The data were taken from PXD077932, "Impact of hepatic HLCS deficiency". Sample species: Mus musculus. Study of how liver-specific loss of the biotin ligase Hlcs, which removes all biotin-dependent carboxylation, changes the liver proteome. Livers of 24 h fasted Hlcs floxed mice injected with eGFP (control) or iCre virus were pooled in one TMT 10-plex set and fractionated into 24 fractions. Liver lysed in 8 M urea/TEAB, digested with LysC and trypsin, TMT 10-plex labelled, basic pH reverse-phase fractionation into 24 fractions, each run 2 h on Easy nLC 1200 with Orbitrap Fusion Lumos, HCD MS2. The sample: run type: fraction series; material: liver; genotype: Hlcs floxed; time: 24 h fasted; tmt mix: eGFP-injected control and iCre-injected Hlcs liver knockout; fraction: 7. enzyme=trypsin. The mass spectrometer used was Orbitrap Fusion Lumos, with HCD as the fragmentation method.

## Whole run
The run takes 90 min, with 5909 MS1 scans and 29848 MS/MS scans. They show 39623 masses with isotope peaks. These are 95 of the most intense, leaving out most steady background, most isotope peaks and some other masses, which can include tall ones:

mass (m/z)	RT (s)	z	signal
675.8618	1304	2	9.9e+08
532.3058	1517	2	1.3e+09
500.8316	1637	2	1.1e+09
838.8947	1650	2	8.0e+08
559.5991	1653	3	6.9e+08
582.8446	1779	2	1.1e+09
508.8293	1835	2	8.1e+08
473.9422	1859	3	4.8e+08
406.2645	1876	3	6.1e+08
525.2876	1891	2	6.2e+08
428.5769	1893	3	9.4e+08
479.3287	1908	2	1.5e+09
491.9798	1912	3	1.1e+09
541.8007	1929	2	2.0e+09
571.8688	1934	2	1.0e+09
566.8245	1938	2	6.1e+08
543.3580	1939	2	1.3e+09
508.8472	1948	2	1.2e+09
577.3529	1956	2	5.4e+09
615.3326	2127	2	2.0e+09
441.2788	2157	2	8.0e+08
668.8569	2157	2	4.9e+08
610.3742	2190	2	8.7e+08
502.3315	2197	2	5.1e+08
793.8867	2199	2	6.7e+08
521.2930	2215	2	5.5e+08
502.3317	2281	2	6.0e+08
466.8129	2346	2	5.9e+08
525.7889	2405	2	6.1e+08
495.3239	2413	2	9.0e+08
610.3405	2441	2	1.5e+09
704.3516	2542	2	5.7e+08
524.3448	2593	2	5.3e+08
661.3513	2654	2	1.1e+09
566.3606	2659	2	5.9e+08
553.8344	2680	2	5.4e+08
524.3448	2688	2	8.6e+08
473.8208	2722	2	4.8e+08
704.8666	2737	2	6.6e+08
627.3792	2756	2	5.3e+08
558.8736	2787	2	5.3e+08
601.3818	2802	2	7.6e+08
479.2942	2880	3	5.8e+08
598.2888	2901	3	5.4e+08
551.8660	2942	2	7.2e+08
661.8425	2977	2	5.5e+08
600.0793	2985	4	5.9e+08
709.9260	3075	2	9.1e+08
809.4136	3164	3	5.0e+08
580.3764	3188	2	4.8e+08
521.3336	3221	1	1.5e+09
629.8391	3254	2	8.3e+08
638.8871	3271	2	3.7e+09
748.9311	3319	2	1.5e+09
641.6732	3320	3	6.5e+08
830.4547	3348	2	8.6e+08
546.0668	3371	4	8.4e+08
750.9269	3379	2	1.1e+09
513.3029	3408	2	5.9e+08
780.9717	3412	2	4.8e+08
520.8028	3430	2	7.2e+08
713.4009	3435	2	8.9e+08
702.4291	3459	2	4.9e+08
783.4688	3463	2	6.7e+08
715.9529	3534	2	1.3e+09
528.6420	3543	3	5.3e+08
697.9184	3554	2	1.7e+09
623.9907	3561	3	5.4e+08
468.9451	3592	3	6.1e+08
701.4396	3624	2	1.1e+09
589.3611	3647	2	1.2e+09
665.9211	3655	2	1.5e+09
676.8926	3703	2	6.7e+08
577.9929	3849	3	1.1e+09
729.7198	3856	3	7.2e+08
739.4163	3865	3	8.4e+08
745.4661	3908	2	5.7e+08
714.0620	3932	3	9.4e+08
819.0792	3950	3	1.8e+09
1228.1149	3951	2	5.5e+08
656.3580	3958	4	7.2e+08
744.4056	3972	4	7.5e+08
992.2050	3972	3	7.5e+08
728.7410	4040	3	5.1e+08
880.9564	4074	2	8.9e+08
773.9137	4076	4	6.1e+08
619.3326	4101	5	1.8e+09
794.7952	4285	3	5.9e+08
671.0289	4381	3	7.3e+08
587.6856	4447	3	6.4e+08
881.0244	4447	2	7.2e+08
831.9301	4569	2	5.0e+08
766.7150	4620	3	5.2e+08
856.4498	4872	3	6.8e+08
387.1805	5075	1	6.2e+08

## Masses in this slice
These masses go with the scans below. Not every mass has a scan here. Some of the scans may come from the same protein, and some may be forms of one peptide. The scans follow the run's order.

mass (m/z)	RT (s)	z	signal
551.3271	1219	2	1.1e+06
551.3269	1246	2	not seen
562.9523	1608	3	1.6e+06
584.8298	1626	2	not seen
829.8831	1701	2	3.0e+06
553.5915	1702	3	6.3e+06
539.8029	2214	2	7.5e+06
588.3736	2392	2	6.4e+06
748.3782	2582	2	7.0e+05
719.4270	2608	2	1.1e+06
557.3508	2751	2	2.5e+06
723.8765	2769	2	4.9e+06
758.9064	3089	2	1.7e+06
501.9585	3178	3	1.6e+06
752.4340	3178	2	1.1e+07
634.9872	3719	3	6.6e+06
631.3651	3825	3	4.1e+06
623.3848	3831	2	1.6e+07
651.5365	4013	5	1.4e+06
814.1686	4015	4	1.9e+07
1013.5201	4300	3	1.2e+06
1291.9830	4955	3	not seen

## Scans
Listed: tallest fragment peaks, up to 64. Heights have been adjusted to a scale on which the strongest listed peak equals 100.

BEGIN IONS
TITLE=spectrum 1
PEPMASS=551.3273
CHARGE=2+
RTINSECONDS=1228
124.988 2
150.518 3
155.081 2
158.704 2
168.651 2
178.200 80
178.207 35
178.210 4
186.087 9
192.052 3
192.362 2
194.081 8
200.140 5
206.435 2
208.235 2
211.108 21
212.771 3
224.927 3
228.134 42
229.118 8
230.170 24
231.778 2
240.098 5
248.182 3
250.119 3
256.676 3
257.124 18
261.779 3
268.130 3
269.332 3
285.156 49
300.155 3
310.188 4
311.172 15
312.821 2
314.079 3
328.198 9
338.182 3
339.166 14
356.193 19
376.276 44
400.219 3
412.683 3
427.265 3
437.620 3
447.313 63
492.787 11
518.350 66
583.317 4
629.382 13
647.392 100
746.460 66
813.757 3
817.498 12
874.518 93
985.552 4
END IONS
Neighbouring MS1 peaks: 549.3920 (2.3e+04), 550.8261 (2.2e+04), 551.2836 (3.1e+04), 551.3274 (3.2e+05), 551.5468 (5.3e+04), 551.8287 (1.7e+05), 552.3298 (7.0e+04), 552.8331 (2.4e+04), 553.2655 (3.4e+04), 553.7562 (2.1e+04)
First choice: VQGAVEAAK(tmt) (prob. 99%)
Fragment ions: 186.087: int QG, 200.140: a2, 211.108: b2-NH3, 228.134: b2, 229.118: int VE, 230.170: tag ion, 257.124: int QGA, 268.130: b3-NH3, 285.156: b3, 300.155: int AVE, 328.198: a4, 338.182: b4-H2O, 339.166: b4-NH3, 356.193: b4, 376.276: y1, 447.313: y2, 492.787: y8-H2O(2+), 518.350: y3, 629.382: y4-H2O, 647.392: y4, 746.460: y5, 817.498: y6, 874.518: y7, 985.552: y8-NH3

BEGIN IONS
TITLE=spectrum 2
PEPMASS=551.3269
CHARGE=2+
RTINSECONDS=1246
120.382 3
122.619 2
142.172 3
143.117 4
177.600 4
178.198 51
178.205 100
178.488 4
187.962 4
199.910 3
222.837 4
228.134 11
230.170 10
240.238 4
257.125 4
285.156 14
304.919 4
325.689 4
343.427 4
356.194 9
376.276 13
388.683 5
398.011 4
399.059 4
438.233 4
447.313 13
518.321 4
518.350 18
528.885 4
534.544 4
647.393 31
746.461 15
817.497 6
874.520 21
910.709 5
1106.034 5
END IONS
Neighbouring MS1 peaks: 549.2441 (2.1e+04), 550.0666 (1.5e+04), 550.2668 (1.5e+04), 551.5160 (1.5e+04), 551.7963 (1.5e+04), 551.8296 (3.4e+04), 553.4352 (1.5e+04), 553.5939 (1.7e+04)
Same precursor as scan 1 and at about the same time. The peaks in common include scan 1's b4, y1, y2, y3, y4, y5, y6 and y7.
First choice: VQGAVEAAK(tmt) (prob. 99%)
Fragment ions: 228.134: b2, 230.170: tag ion, 257.125: int QGA, 285.156: b3, 356.194: b4, 376.276: y1, 438.233: b5-NH3, 447.313: y2, 518.350: y3, 647.393: y4, 746.461: y5, 817.497: y6, 874.520: y7

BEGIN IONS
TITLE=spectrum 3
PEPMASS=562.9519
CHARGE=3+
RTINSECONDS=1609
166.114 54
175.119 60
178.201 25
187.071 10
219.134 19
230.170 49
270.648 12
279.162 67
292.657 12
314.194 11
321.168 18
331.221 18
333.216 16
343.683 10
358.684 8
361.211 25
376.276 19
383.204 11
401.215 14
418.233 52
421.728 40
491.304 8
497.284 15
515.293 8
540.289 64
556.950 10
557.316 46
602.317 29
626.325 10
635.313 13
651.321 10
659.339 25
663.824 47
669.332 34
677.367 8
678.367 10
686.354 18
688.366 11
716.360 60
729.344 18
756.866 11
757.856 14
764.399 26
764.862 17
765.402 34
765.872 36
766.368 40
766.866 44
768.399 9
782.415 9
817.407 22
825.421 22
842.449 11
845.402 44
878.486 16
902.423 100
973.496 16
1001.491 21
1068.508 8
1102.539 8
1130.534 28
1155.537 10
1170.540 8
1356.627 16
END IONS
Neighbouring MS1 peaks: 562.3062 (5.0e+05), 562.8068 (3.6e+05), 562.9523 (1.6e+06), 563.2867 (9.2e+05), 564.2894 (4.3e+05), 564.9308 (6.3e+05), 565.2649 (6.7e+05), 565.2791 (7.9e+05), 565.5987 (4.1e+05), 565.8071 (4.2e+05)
First choice: (tmt)-MGPSGGEGVEPERR (prob. 99%)
Fragment ions: 166.114: y2(2+), 175.119: y1, 187.071: int GE, 230.170: tag ion, 270.648: y4-NH3(2+), 279.162: y4(2+), 314.194: y2-NH3, 331.221: y2, 333.216: a1, 343.683: y5(2+), 361.211: b1, 383.204: int PER, 418.233: b2, 421.728: y7(2+), 540.289: y4-NH3, 556.950: p-H2O(3+), 557.316: y4, 602.317: b4, 635.313: y12(2+), 659.339: b5, 663.824: y13(2+), 669.332: y5-NH3, 686.354: y5, 688.366: a6, 716.360: b6, 756.866: b13(2+), 768.399: y6-NH3, 817.407: a7, 825.421: y7-NH3, 842.449: y7, 845.402: b7, 902.423: b8, 973.496: a9, 1001.491: b9, 1068.508: y10-NH3, 1102.539: a10, 1130.534: b10, 1155.537: y11-NH3, 1356.627: b12

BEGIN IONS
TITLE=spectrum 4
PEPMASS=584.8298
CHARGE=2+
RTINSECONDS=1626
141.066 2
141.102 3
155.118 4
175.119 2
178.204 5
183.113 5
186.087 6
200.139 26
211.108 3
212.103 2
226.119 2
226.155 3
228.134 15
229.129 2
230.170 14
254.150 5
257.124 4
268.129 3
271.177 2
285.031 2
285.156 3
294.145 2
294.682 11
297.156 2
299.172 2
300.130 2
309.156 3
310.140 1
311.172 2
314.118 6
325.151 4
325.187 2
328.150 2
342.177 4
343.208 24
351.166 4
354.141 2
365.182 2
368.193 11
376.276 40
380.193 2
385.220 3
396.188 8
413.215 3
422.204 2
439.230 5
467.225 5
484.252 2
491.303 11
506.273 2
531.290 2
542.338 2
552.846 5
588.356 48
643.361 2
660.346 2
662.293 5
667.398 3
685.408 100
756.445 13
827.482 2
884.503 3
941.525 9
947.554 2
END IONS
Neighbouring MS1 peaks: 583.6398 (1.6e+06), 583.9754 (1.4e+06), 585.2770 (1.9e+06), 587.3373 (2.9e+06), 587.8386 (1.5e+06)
First choice: NLGGAAPPDK(tmt) (prob. 99%)
Fragment ions: 186.087: int GGA, 200.139: a2, 211.108: b2-NH3, 228.134: b2, 230.170: tag ion, 257.124: int GGAA, 268.129: b3-NH3, 285.156: b3, 297.156: int GAAP, 299.172: int LGGA, 310.140: int PPD, 325.151: b4-NH3, 342.177: b4, 376.276: y1, 385.220: a5, 396.188: b5-NH3, 413.215: b5, 467.225: b6-NH3, 484.252: b6, 491.303: y2, 588.356: y3, 660.346: b8-H2O, 667.398: y4-H2O, 685.408: y4, 756.445: y5, 827.482: y6, 884.503: y7, 941.525: y8

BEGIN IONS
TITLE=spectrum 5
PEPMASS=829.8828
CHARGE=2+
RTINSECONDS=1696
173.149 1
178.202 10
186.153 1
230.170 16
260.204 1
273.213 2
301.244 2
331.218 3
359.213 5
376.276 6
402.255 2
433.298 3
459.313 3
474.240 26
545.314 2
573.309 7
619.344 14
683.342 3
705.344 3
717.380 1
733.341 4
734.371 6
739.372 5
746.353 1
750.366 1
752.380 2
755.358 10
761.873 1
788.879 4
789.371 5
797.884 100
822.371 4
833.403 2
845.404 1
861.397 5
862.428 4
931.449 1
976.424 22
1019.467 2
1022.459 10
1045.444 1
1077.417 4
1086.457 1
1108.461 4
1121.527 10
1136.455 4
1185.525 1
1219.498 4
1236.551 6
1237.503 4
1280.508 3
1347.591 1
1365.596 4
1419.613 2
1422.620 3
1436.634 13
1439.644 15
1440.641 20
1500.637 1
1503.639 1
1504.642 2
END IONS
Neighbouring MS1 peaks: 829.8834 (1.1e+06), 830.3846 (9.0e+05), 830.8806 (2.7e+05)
First choice: (tmt)-EDVC(cam)QDC(cam)M(ox)K(tmt) (prob. 99%)
Fragment ions: 230.170: tag ion, 331.218: a1, 359.213: b1, 376.276: y1, 459.313: y2-CH4SO, 474.240: b2, 545.314: a3, 573.309: b3, 619.344: y3-CH4SO, 683.342: y3, 705.344: a4, 733.341: b4, 734.371: y4-CH4SO, 797.884: p-CH4SO(2+), 833.403: a5, 861.397: b5, 862.428: y5-CH4SO, 976.424: b6, 1022.459: y6-CH4SO, 1086.457: y6, 1108.461: a7, 1121.527: y7-CH4SO, 1136.455: b7, 1185.525: y7, 1219.498: b8-CH4SO, 1236.551: y8-CH4SO

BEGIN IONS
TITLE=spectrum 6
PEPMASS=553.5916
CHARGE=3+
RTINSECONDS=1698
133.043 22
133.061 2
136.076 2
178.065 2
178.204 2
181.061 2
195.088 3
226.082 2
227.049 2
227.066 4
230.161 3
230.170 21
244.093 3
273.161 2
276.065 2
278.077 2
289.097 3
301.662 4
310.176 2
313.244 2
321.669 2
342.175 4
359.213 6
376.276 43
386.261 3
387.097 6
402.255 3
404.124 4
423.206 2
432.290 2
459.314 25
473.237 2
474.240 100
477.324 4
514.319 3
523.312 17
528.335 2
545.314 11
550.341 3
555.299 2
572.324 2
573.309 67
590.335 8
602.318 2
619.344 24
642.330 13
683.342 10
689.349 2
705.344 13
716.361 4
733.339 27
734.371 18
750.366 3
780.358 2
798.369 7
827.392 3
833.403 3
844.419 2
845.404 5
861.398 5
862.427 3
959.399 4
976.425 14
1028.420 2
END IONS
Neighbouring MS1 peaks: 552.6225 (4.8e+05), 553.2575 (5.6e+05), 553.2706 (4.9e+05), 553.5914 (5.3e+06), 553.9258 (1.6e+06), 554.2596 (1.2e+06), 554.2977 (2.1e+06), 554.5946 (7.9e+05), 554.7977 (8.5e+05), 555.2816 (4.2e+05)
Same neutral mass as scan 5, in a different charge state and at about the same time. Shared peaks include scan 5's b1, b2, b3, b4, b5, b6, y1 and y3.
First choice: (tmt)-EDVC(cam)QDC(cam)M(ox)K(tmt) (prob. 99%)
Fragment ions: 133.043: imm(C(cam)), 230.170: tag ion, 244.093: int QD, 276.065: int DC(cam), 289.097: int C(cam)Q, 310.176: y3-CH4SO(2+), 342.175: y3(2+), 359.213: b1, 376.276: y1, 404.124: int C(cam)QD, 459.314: y2-CH4SO, 474.240: b2, 523.312: y2, 545.314: a3, 555.299: b3-H2O, 573.309: b3, 619.344: y3-CH4SO, 683.342: y3, 705.344: a4, 733.339: b4, 734.371: y4-CH4SO, 780.358: y4-H2O, 798.369: y4, 833.403: a5, 861.398: b5, 862.427: y5-CH4SO, 959.399: b6-NH3, 976.425: b6

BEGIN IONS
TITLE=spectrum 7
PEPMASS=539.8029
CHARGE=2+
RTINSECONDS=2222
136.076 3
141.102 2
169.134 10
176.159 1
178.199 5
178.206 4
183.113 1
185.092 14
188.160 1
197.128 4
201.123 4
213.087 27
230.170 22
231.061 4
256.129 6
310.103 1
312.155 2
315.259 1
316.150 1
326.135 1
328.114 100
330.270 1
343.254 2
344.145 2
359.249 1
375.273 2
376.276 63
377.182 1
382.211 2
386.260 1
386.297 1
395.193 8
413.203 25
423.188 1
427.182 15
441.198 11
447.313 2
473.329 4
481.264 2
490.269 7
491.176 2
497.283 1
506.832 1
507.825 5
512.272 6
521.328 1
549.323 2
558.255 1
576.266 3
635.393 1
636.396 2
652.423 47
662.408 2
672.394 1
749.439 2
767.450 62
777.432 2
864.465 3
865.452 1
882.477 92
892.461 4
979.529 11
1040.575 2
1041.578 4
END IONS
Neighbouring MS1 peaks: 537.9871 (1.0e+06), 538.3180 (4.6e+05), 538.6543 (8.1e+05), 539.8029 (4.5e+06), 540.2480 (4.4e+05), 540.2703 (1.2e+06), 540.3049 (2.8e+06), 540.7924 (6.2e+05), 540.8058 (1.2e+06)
First choice: VPDDIYK(tmt) (prob. 98%)
Fragment ions: 136.076: imm(Y), 169.134: a2, 185.092: int PD-CO, 197.128: b2, 213.087: int PD, 230.170: tag ion, 231.061: int DD, 312.155: b3, 328.114: int PDD, 344.145: int DDI, 359.249: y1-NH3, 376.276: y1, 427.182: b4, 441.198: int PDDI, 481.264: y6-H2O(2+), 490.269: y6(2+), 521.328: y2-H2O, 635.393: y3-NH3, 652.423: y3, 749.439: y4-H2O, 767.450: y4, 864.465: y5-H2O, 865.452: y5-NH3, 882.477: y5, 979.529: y6

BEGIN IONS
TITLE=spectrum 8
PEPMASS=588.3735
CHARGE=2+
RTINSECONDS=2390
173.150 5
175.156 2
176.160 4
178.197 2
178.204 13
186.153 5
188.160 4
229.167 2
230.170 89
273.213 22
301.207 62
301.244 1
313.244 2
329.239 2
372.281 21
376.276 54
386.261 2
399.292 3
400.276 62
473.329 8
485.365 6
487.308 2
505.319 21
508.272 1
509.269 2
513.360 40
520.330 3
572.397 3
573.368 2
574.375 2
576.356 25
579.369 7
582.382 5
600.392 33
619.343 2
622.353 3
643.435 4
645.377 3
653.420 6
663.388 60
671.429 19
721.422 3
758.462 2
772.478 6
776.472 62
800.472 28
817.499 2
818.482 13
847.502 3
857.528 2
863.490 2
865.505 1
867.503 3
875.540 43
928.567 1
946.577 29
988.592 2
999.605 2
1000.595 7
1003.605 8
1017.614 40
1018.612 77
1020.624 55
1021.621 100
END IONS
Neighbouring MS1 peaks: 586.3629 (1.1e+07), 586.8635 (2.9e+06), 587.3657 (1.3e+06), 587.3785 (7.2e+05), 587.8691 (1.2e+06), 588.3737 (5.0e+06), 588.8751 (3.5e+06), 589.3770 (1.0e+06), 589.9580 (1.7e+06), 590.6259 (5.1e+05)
First choice: (tmt)-AVLSAEK(tmt) (prob. 99%)
Fragment ions: 230.170: tag ion, 273.213: a1, 301.207: b1, 372.281: a2, 376.276: y1, 400.276: b2, 485.365: a3, 487.308: y2-H2O, 505.319: y2, 513.360: b3, 572.397: a4, 576.356: y3, 579.369: p-H2O(2+), 582.382: b4-H2O, 600.392: b4, 643.435: a5, 645.377: y4-H2O, 653.420: b5-H2O, 663.388: y4, 671.429: b5, 758.462: y5-H2O, 772.478: a6, 776.472: y5, 800.472: b6, 857.528: y6-H2O, 875.540: y6

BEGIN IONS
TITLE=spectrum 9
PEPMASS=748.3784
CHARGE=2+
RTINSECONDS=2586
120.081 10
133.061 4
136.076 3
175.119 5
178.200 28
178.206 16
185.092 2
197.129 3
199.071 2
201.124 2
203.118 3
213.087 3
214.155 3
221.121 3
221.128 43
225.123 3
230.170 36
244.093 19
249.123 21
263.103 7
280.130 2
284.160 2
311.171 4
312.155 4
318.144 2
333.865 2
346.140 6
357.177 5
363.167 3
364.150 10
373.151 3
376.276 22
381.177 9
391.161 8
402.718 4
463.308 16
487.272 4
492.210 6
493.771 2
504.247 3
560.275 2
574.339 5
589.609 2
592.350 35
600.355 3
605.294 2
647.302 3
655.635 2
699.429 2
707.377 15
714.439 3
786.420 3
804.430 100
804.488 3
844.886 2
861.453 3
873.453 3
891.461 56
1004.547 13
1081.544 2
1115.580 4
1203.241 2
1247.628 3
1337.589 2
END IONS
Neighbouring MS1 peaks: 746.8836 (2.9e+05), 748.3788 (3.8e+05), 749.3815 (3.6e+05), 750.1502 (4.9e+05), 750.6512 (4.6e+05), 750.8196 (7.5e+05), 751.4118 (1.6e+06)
First choice: TFDQLSPDESK(tmt) (prob. 99%)
Fragment ions: 120.081: imm(F), 185.092: int SP, 201.124: int LS, 213.087: int PD, 221.128: a2, 230.170: tag ion, 244.093: int DQ, 249.123: b2, 263.103: int FD, 346.140: b3-H2O, 357.177: int DQL, 364.150: b3, 376.276: y1, 391.161: int FDQ, 402.718: y5(2+), 463.308: y2, 492.210: b4, 493.771: y7-H2O(2+), 504.247: int FDQL, 574.339: y3-H2O, 592.350: y3, 605.294: b5, 707.377: y4, 786.420: y5-H2O, 804.430: y5, 873.453: y6-H2O, 891.461: y6, 1004.547: y7, 1115.580: y8-NH3, 1247.628: y9

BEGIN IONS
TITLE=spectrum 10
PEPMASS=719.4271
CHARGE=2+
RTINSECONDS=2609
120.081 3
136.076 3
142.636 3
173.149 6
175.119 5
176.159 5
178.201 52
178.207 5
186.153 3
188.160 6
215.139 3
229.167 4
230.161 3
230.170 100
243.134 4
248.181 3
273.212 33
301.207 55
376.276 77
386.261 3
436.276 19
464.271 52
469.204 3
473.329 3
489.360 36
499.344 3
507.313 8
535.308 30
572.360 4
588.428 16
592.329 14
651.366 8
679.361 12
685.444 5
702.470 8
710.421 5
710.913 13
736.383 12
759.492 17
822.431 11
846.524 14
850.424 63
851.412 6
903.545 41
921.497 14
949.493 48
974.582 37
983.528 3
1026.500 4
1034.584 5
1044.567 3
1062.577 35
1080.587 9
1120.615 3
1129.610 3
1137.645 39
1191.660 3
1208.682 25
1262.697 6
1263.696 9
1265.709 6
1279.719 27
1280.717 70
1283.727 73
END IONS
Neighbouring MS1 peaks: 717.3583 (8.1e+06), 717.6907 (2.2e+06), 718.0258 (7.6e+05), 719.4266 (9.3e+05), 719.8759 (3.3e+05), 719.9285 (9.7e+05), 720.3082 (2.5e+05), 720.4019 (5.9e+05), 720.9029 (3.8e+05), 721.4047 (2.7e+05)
First choice: (tmt)-AYAGSGNVLK(tmt) (prob. 99%)
Fragment ions: 136.076: imm(Y), 230.170: tag ion, 273.212: a1, 301.207: b1, 376.276: y1, 436.276: a2, 464.271: b2, 489.360: y2, 507.313: a3, 535.308: b3, 588.428: y3, 592.329: b4, 651.366: a5, 679.361: b5, 685.444: y4-NH3, 702.470: y4, 710.421: p-H2O(2+), 710.913: p-NH3(2+), 736.383: b6, 759.492: y5, 822.431: a7, 846.524: y6, 850.424: b7, 903.545: y7, 921.497: a8, 949.493: b8, 974.582: y8, 1034.584: a9, 1044.567: b9-H2O, 1062.577: b9, 1120.615: y9-NH3, 1137.645: y9

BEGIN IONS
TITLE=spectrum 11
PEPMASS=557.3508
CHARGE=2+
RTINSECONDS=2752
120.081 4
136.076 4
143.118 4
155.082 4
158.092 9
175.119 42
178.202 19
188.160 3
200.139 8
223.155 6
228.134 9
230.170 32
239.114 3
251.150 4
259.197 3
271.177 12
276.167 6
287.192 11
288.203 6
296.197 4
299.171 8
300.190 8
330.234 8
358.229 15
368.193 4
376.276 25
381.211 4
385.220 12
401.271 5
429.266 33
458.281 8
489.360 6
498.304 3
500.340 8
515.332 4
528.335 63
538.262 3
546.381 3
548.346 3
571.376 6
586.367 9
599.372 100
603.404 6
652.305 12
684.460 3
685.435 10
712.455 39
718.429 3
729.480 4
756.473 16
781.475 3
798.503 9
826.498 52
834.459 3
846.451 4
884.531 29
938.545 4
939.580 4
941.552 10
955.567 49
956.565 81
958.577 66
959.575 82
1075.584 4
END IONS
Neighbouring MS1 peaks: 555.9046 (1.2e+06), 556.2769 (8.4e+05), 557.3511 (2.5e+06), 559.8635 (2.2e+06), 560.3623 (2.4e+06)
First choice: (tmt)-GAAVALNIR (prob. 99%)
Fragment ions: 158.092: y1-NH3, 175.119: y1, 200.139: int LN-CO, 228.134: int LN, 230.170: tag ion, 259.197: a1, 271.177: y2-NH3, 287.192: b1, 288.203: y2, 299.171: int ALN, 330.234: a2, 358.229: b2, 385.220: y3-NH3, 401.271: a3, 429.266: b3, 498.304: y4-NH3, 500.340: a4, 515.332: y4, 528.335: b4, 548.346: p-H2O(2+), 571.376: a5, 586.367: y5, 599.372: b5, 684.460: a6, 685.435: y6, 712.455: b6, 756.473: y7, 798.503: a7, 826.498: b7, 939.580: b8

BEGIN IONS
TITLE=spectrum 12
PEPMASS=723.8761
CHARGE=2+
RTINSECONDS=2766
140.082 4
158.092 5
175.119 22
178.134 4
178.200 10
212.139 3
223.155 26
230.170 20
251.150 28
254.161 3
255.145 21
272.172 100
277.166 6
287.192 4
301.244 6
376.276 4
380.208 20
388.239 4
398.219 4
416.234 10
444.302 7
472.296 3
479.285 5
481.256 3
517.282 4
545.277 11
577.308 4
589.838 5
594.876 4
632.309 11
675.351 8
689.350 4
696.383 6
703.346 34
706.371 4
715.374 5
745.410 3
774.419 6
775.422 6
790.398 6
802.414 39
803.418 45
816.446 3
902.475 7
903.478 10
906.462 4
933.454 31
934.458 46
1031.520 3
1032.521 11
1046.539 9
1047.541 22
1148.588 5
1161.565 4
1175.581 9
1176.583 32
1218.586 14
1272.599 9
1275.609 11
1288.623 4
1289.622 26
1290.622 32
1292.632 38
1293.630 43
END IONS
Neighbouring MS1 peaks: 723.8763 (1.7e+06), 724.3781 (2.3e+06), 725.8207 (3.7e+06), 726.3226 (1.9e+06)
First choice: (tmt)-GEESAVMLEPR (prob. 99%)
Fragment ions: 158.092: y1-NH3, 175.119: y1, 230.170: tag ion, 254.161: y2-H2O, 255.145: y2-NH3, 272.172: y2, 287.192: b1, 388.239: a2, 416.234: b2, 517.282: a3, 545.277: b3, 632.309: b4, 675.351: a5, 703.346: b5, 774.419: a6, 802.414: b6, 902.475: y8, 933.454: b7, 1031.520: y9, 1046.539: b8, 1175.581: b9

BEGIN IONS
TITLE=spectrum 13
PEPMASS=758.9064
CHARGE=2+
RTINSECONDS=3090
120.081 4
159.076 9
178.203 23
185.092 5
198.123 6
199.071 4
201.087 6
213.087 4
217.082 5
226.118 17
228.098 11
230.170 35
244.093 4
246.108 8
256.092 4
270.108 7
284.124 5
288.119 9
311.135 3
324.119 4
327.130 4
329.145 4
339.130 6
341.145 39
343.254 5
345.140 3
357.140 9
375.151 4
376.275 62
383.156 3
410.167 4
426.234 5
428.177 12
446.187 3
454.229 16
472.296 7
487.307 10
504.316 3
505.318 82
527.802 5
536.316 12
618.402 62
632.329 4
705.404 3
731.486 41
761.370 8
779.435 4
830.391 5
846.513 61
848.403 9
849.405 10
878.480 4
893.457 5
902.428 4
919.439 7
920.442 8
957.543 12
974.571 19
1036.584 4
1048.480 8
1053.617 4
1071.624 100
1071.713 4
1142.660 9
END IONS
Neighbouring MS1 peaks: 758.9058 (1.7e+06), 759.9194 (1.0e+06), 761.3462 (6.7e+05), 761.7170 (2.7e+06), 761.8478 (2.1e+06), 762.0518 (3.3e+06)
First choice: TGSEAPQDLLEK(tmt) (prob. 99%)
Fragment ions: 159.076: b2, 198.123: int PQ-CO, 199.071: int SE-H2O, 201.087: int EA, 217.082: int SE, 226.118: int PQ, 228.098: b3-H2O, 230.170: tag ion, 244.093: int QD, 246.108: b3, 270.108: int SEA-H2O, 288.119: int SEA, 341.145: int PQD, 345.140: int GSEA, 357.140: b4-H2O, 375.151: b4, 376.275: y1, 428.177: b5-H2O, 446.187: b5, 454.229: int PQDL, 487.307: y2-H2O, 505.318: y2, 527.802: y7-NH3(2+), 536.316: y7(2+), 618.402: y3, 731.486: y4, 846.513: y5, 957.543: y6-NH3, 974.571: y6, 1053.617: y7-H2O, 1071.624: y7, 1142.660: y8

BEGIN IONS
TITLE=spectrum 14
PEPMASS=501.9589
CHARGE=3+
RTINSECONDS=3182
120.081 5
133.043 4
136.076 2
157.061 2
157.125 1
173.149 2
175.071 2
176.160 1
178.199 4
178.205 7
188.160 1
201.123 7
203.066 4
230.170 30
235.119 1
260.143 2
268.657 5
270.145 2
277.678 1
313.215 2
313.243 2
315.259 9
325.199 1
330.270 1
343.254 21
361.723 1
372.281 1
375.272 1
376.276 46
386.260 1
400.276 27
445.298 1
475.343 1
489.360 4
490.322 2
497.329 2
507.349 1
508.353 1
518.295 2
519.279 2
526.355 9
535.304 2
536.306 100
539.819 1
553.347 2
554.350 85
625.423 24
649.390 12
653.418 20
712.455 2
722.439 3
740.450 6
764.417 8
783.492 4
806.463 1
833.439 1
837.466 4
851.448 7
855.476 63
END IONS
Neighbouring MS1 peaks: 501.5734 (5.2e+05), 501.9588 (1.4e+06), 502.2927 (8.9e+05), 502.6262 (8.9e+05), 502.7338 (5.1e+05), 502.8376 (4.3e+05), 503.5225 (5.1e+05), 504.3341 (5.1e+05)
First choice: (tmt)-LGPGVSDIC(cam)K(tmt) (prob. 99%)
Fragment ions: 133.043: imm(C(cam)), 175.071: int SD-CO, 203.066: int SD, 230.170: tag ion, 260.143: y2-NH3(2+), 268.657: y2(2+), 315.259: a1, 325.199: y3(2+), 343.254: b1, 372.281: a2, 376.276: y1, 400.276: b2, 497.329: b3, 518.295: y2-H2O, 519.279: y2-NH3, 526.355: a4, 536.306: y2, 554.350: b4, 625.423: a5, 649.390: y3, 653.418: b5, 712.455: a6, 722.439: b6-H2O, 740.450: b6, 764.417: y4, 833.439: y5-H2O, 837.466: b7-H2O, 851.448: y5, 855.476: b7

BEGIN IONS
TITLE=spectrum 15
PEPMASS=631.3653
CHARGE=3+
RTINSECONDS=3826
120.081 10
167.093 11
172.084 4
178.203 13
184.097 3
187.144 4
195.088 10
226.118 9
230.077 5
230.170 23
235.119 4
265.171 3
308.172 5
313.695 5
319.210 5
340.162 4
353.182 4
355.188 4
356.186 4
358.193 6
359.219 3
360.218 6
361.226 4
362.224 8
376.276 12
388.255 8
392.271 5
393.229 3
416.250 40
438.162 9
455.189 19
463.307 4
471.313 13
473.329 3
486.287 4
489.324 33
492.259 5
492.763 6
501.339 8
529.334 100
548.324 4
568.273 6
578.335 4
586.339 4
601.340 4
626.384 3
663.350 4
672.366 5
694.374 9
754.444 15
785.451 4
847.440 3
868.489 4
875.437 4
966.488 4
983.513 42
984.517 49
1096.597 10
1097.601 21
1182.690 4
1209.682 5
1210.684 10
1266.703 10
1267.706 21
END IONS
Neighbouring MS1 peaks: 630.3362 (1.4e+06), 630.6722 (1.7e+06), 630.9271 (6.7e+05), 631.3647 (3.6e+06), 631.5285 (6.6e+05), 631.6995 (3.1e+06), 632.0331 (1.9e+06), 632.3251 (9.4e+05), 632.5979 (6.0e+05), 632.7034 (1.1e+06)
First choice: (tmt)-WLPQNDLLGHP(ox)K(tmt) (prob. 55%); (tmt)-WIPQNDLLGHP(ox)K(tmt) (prob. 20%); other (prob. 25%)
Fragment ions (top candidate): 167.093: int GH-CO, 195.088: int GH, 226.118: int PQ, 230.077: int ND, 230.170: tag ion, 308.172: int LGH, 313.695: y3(2+), 340.162: int PQN, 376.276: y1, 388.255: a1, 416.250: b1, 455.189: int PQND, 471.313: y2-H2O, 489.324: y2, 501.339: a2, 529.334: b2, 568.273: int PQNDL, 626.384: b3, 754.444: b4, 868.489: b5, 966.488: b6-NH3, 983.513: b6, 984.517: b6 isotope, 1096.597: b7, 1209.682: b8, 1266.703: b9

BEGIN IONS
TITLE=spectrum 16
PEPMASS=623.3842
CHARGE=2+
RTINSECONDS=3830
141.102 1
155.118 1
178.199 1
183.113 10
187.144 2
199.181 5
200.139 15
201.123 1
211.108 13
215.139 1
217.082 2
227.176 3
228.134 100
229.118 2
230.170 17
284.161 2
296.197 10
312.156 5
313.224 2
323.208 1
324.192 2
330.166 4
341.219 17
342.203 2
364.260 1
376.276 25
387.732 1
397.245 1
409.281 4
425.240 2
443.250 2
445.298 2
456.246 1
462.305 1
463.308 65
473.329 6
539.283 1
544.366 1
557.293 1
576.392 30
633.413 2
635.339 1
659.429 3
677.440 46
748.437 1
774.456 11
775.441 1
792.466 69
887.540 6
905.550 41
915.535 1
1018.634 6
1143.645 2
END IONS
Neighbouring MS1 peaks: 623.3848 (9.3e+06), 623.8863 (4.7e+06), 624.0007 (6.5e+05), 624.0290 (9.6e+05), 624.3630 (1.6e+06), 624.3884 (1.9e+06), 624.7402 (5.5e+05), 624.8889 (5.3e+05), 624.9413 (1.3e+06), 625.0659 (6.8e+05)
First choice: LNILDTLSK(tmt) (prob. 99%)
Fragment ions: 183.113: int LS-H2O, 187.144: int TL-CO, 199.181: int IL-CO, 200.139: a2, 201.123: int LS, 211.108: b2-NH3, 215.139: int TL, 217.082: int DT, 227.176: int IL, 228.134: b2, 229.118: int LD, 230.170: tag ion, 312.156: int LDT-H2O, 313.224: a3, 323.208: b3-H2O, 324.192: b3-NH3, 330.166: int LDT, 341.219: b3, 342.203: int ILD, 376.276: y1, 387.732: y5-H2O(2+), 443.250: int ILDT, 445.298: y2-H2O, 456.246: int NILD, 463.308: y2, 576.392: y3, 659.429: y4-H2O, 677.440: y4, 774.456: y5-H2O, 775.441: y5-NH3, 792.466: y5, 887.540: y6-H2O, 905.550: y6, 1018.634: y7

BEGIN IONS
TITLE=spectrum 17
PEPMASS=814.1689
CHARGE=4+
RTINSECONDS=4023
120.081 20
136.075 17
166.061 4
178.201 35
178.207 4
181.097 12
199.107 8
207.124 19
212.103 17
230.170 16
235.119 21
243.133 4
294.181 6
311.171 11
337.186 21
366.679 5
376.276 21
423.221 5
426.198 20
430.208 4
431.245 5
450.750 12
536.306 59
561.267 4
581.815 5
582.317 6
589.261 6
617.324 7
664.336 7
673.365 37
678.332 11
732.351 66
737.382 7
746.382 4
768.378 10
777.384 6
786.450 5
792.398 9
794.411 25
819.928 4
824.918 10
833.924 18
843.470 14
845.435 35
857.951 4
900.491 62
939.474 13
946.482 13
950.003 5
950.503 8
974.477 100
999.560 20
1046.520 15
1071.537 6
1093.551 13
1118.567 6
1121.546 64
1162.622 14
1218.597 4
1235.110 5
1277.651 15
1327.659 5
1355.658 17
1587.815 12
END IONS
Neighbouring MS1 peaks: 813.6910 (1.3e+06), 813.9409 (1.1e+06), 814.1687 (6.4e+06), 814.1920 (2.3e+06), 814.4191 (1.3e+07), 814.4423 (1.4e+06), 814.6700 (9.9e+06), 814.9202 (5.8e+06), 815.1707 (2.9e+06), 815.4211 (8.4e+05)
First choice: (tmt)-SNWDLEFPHPTLPNVDYVGGLHC(cam)K(tmt) (prob. 99%)
Fragment ions: 120.081: imm(F), 136.075: imm(Y), 181.097: int PT-H2O, 199.107: int PT, 207.124: int PH-CO, 212.103: int PN, 230.170: tag ion, 235.119: int PH, 243.133: int LE, 311.171: int PNV, 337.186: y3(2+), 376.276: y1, 426.198: int PNVD, 431.245: b2, 450.750: y6(2+), 536.306: y2, 581.815: y8(2+), 582.317: y8(2+) isotope, 589.261: int PNVDY, 617.324: b3, 673.365: y3, 678.332: b9(2+), 732.351: b4, 768.378: b11-H2O(2+), 777.384: b11(2+), 786.450: y4, 794.411: y12(2+), 824.918: b12-H2O(2+), 833.924: b12(2+), 843.470: y5, 845.435: b5, 900.491: y6, 939.474: b14(2+), 946.482: a6, 950.003: y15(2+), 950.503: y15(2+) isotope, 974.477: b6, 999.560: y7, 1046.520: b16(2+), 1093.551: a7, 1121.546: b7, 1162.622: y8, 1218.597: b8, 1277.651: y9, 1327.659: a9, 1355.658: b9, 1587.815: y12

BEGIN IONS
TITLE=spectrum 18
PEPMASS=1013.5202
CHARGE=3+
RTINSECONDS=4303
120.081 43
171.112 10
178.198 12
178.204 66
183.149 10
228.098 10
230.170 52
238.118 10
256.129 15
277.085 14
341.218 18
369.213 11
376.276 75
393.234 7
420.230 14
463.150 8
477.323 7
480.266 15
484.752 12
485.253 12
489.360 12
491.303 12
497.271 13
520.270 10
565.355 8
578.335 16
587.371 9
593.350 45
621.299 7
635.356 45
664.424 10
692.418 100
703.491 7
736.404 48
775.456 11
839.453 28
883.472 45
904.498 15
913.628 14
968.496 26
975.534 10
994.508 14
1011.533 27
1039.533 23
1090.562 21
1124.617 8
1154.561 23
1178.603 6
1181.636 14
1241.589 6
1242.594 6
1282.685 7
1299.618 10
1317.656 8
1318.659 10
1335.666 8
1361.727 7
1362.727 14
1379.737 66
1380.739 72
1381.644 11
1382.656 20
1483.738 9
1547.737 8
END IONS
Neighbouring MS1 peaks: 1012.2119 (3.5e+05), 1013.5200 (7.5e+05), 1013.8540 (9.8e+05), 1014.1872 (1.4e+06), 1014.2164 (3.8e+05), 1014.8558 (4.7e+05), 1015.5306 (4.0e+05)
First choice: (tmt)-YSLVM(ox)EADSGTFLPTGLQFTGSDK(tmt) (prob. 99%)
Fragment ions: 120.081: imm(F), 171.112: int GL, 230.170: tag ion, 238.118: int PTG-H2O, 256.129: int PTG, 277.085: int M(ox)E, 369.213: int LPTG, 376.276: y1, 393.234: b1, 463.150: int M(ox)EAD, 480.266: b2, 491.303: y2, 497.271: int PTGLQ, 565.355: a3, 578.335: y3, 593.350: b3, 635.356: y4, 664.424: a4, 692.418: b4, 736.404: y5, 775.456: b5-CH4SO, 839.453: b5, 883.472: y6, 904.498: b6-CH4SO, 968.496: b6, 975.534: b7-CH4SO, 994.508: y7-NH3, 1011.533: y7, 1039.533: b7, 1090.562: b8-CH4SO, 1124.617: y8, 1154.561: b8, 1181.636: y9, 1241.589: b9, 1242.594: b9 isotope, 1282.685: y10, 1335.666: b11-CH4SO, 1361.727: y11-H2O, 1379.737: y11, 1380.739: y11 isotope, 1381.644: b11-H2O

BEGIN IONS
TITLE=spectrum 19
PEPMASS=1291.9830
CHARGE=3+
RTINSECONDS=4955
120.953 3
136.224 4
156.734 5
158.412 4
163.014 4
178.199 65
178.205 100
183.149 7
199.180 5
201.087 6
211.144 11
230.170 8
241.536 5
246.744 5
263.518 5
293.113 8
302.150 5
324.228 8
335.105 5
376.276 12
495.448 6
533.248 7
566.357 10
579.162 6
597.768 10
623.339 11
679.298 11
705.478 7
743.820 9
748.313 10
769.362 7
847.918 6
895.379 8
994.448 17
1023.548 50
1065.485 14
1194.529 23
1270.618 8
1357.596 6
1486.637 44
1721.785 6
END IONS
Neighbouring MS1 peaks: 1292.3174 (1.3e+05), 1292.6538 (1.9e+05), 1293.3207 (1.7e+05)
First choice: (tmt)-QC(cam)DDFVAEYEPLLLEILVEVMDPGFVC(cam)SK(tmt) (prob. 90%)
Fragment ions: 230.170: tag ion, 302.150: int PGF, 324.228: int PLL, 376.276: y1, 566.357: int PLLLE, 623.339: y3, 748.313: b4, 895.379: b5, 994.448: b6, 1023.548: y7, 1065.485: b7, 1194.529: b8, 1357.596: b9, 1486.637: b10

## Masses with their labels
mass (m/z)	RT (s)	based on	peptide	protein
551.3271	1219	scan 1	VQGAVEAAK(tmt)	Cpq
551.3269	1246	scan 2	VQGAVEAAK(tmt)	Cpq
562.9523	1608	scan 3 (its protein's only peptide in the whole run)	(tmt)-MGPSGGEGVEPERR	Lasp1 (rests on one peptide)
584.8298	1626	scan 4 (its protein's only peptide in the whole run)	NLGGAAPPDK(tmt)	Naalad2 (rests on one peptide)
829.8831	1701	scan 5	(tmt)-EDVC(cam)QDC(cam)M(ox)K(tmt)	Psap
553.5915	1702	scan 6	(tmt)-EDVC(cam)QDC(cam)M(ox)K(tmt)	Psap
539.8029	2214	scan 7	VPDDIYK(tmt)	Psmd2
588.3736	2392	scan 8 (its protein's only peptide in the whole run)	(tmt)-AVLSAEK(tmt)	Serpinh1 (or a close relative) (rests on one peptide)
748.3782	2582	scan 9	TFDQLSPDESK(tmt)	Rcn1
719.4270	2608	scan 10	(tmt)-AYAGSGNVLK(tmt)	Psmd2
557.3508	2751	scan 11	(tmt)-GAAVALNIR	Ugt2b17
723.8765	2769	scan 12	(tmt)-GEESAVMLEPR	Cpq
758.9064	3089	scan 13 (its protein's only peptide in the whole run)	TGSEAPQDLLEK(tmt)	Thop1 (rests on one peptide)
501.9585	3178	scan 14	(tmt)-LGPGVSDIC(cam)K(tmt)	Psap
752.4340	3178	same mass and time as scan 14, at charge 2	(tmt)-LGPGVSDIC(cam)K(tmt)	Psap
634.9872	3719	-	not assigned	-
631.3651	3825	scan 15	(tmt)-WLPQNDLLGHP(ox)K(tmt) (uncertain)	Ugt2b17 (or a close relative), if the peptide is right
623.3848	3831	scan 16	LNILDTLSK(tmt)	Psmd2
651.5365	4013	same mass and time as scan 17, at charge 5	(tmt)-SNWDLEFPHPTLPNVDYVGGLHC(cam)K(tmt)	Ugt2b17
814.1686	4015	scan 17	(tmt)-SNWDLEFPHPTLPNVDYVGGLHC(cam)K(tmt)	Ugt2b17
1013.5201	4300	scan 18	(tmt)-YSLVM(ox)EADSGTFLPTGLQFTGSDK(tmt)	Cpq
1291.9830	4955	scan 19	(tmt)-QC(cam)DDFVAEYEPLLLEILVEVMDPGFVC(cam)SK(tmt)	Psap

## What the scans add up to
- Scans 1, 2, 12 and 18: 3 peptides of Carboxypeptidase Q (Cpq, Q9WVJ3). These scans cover residues 114-124, 186-194 and 355-378 of its 470 residues.
- Scans 5, 6, 14 and 19: 3 peptides of Prosaposin (Psap, Q61207). These scans cover residues 194-202, 232-241 and 483-511 of its 557 residues.
- Scans 7, 10 and 16: 3 peptides of 26S proteasome non-ATPase regulatory subunit 2 (Psmd2, Q8VDM4). These scans cover residues 344-350, 599-608 and 704-712 of its 908 residues.
- Scans 11 and 17: 2 peptides of UDP-glucuronosyltransferase 2B17 (Ugt2b17, P17717). These scans cover residues 261-284 and 411-419 of its 530 residues. Scan 15 may belong here too.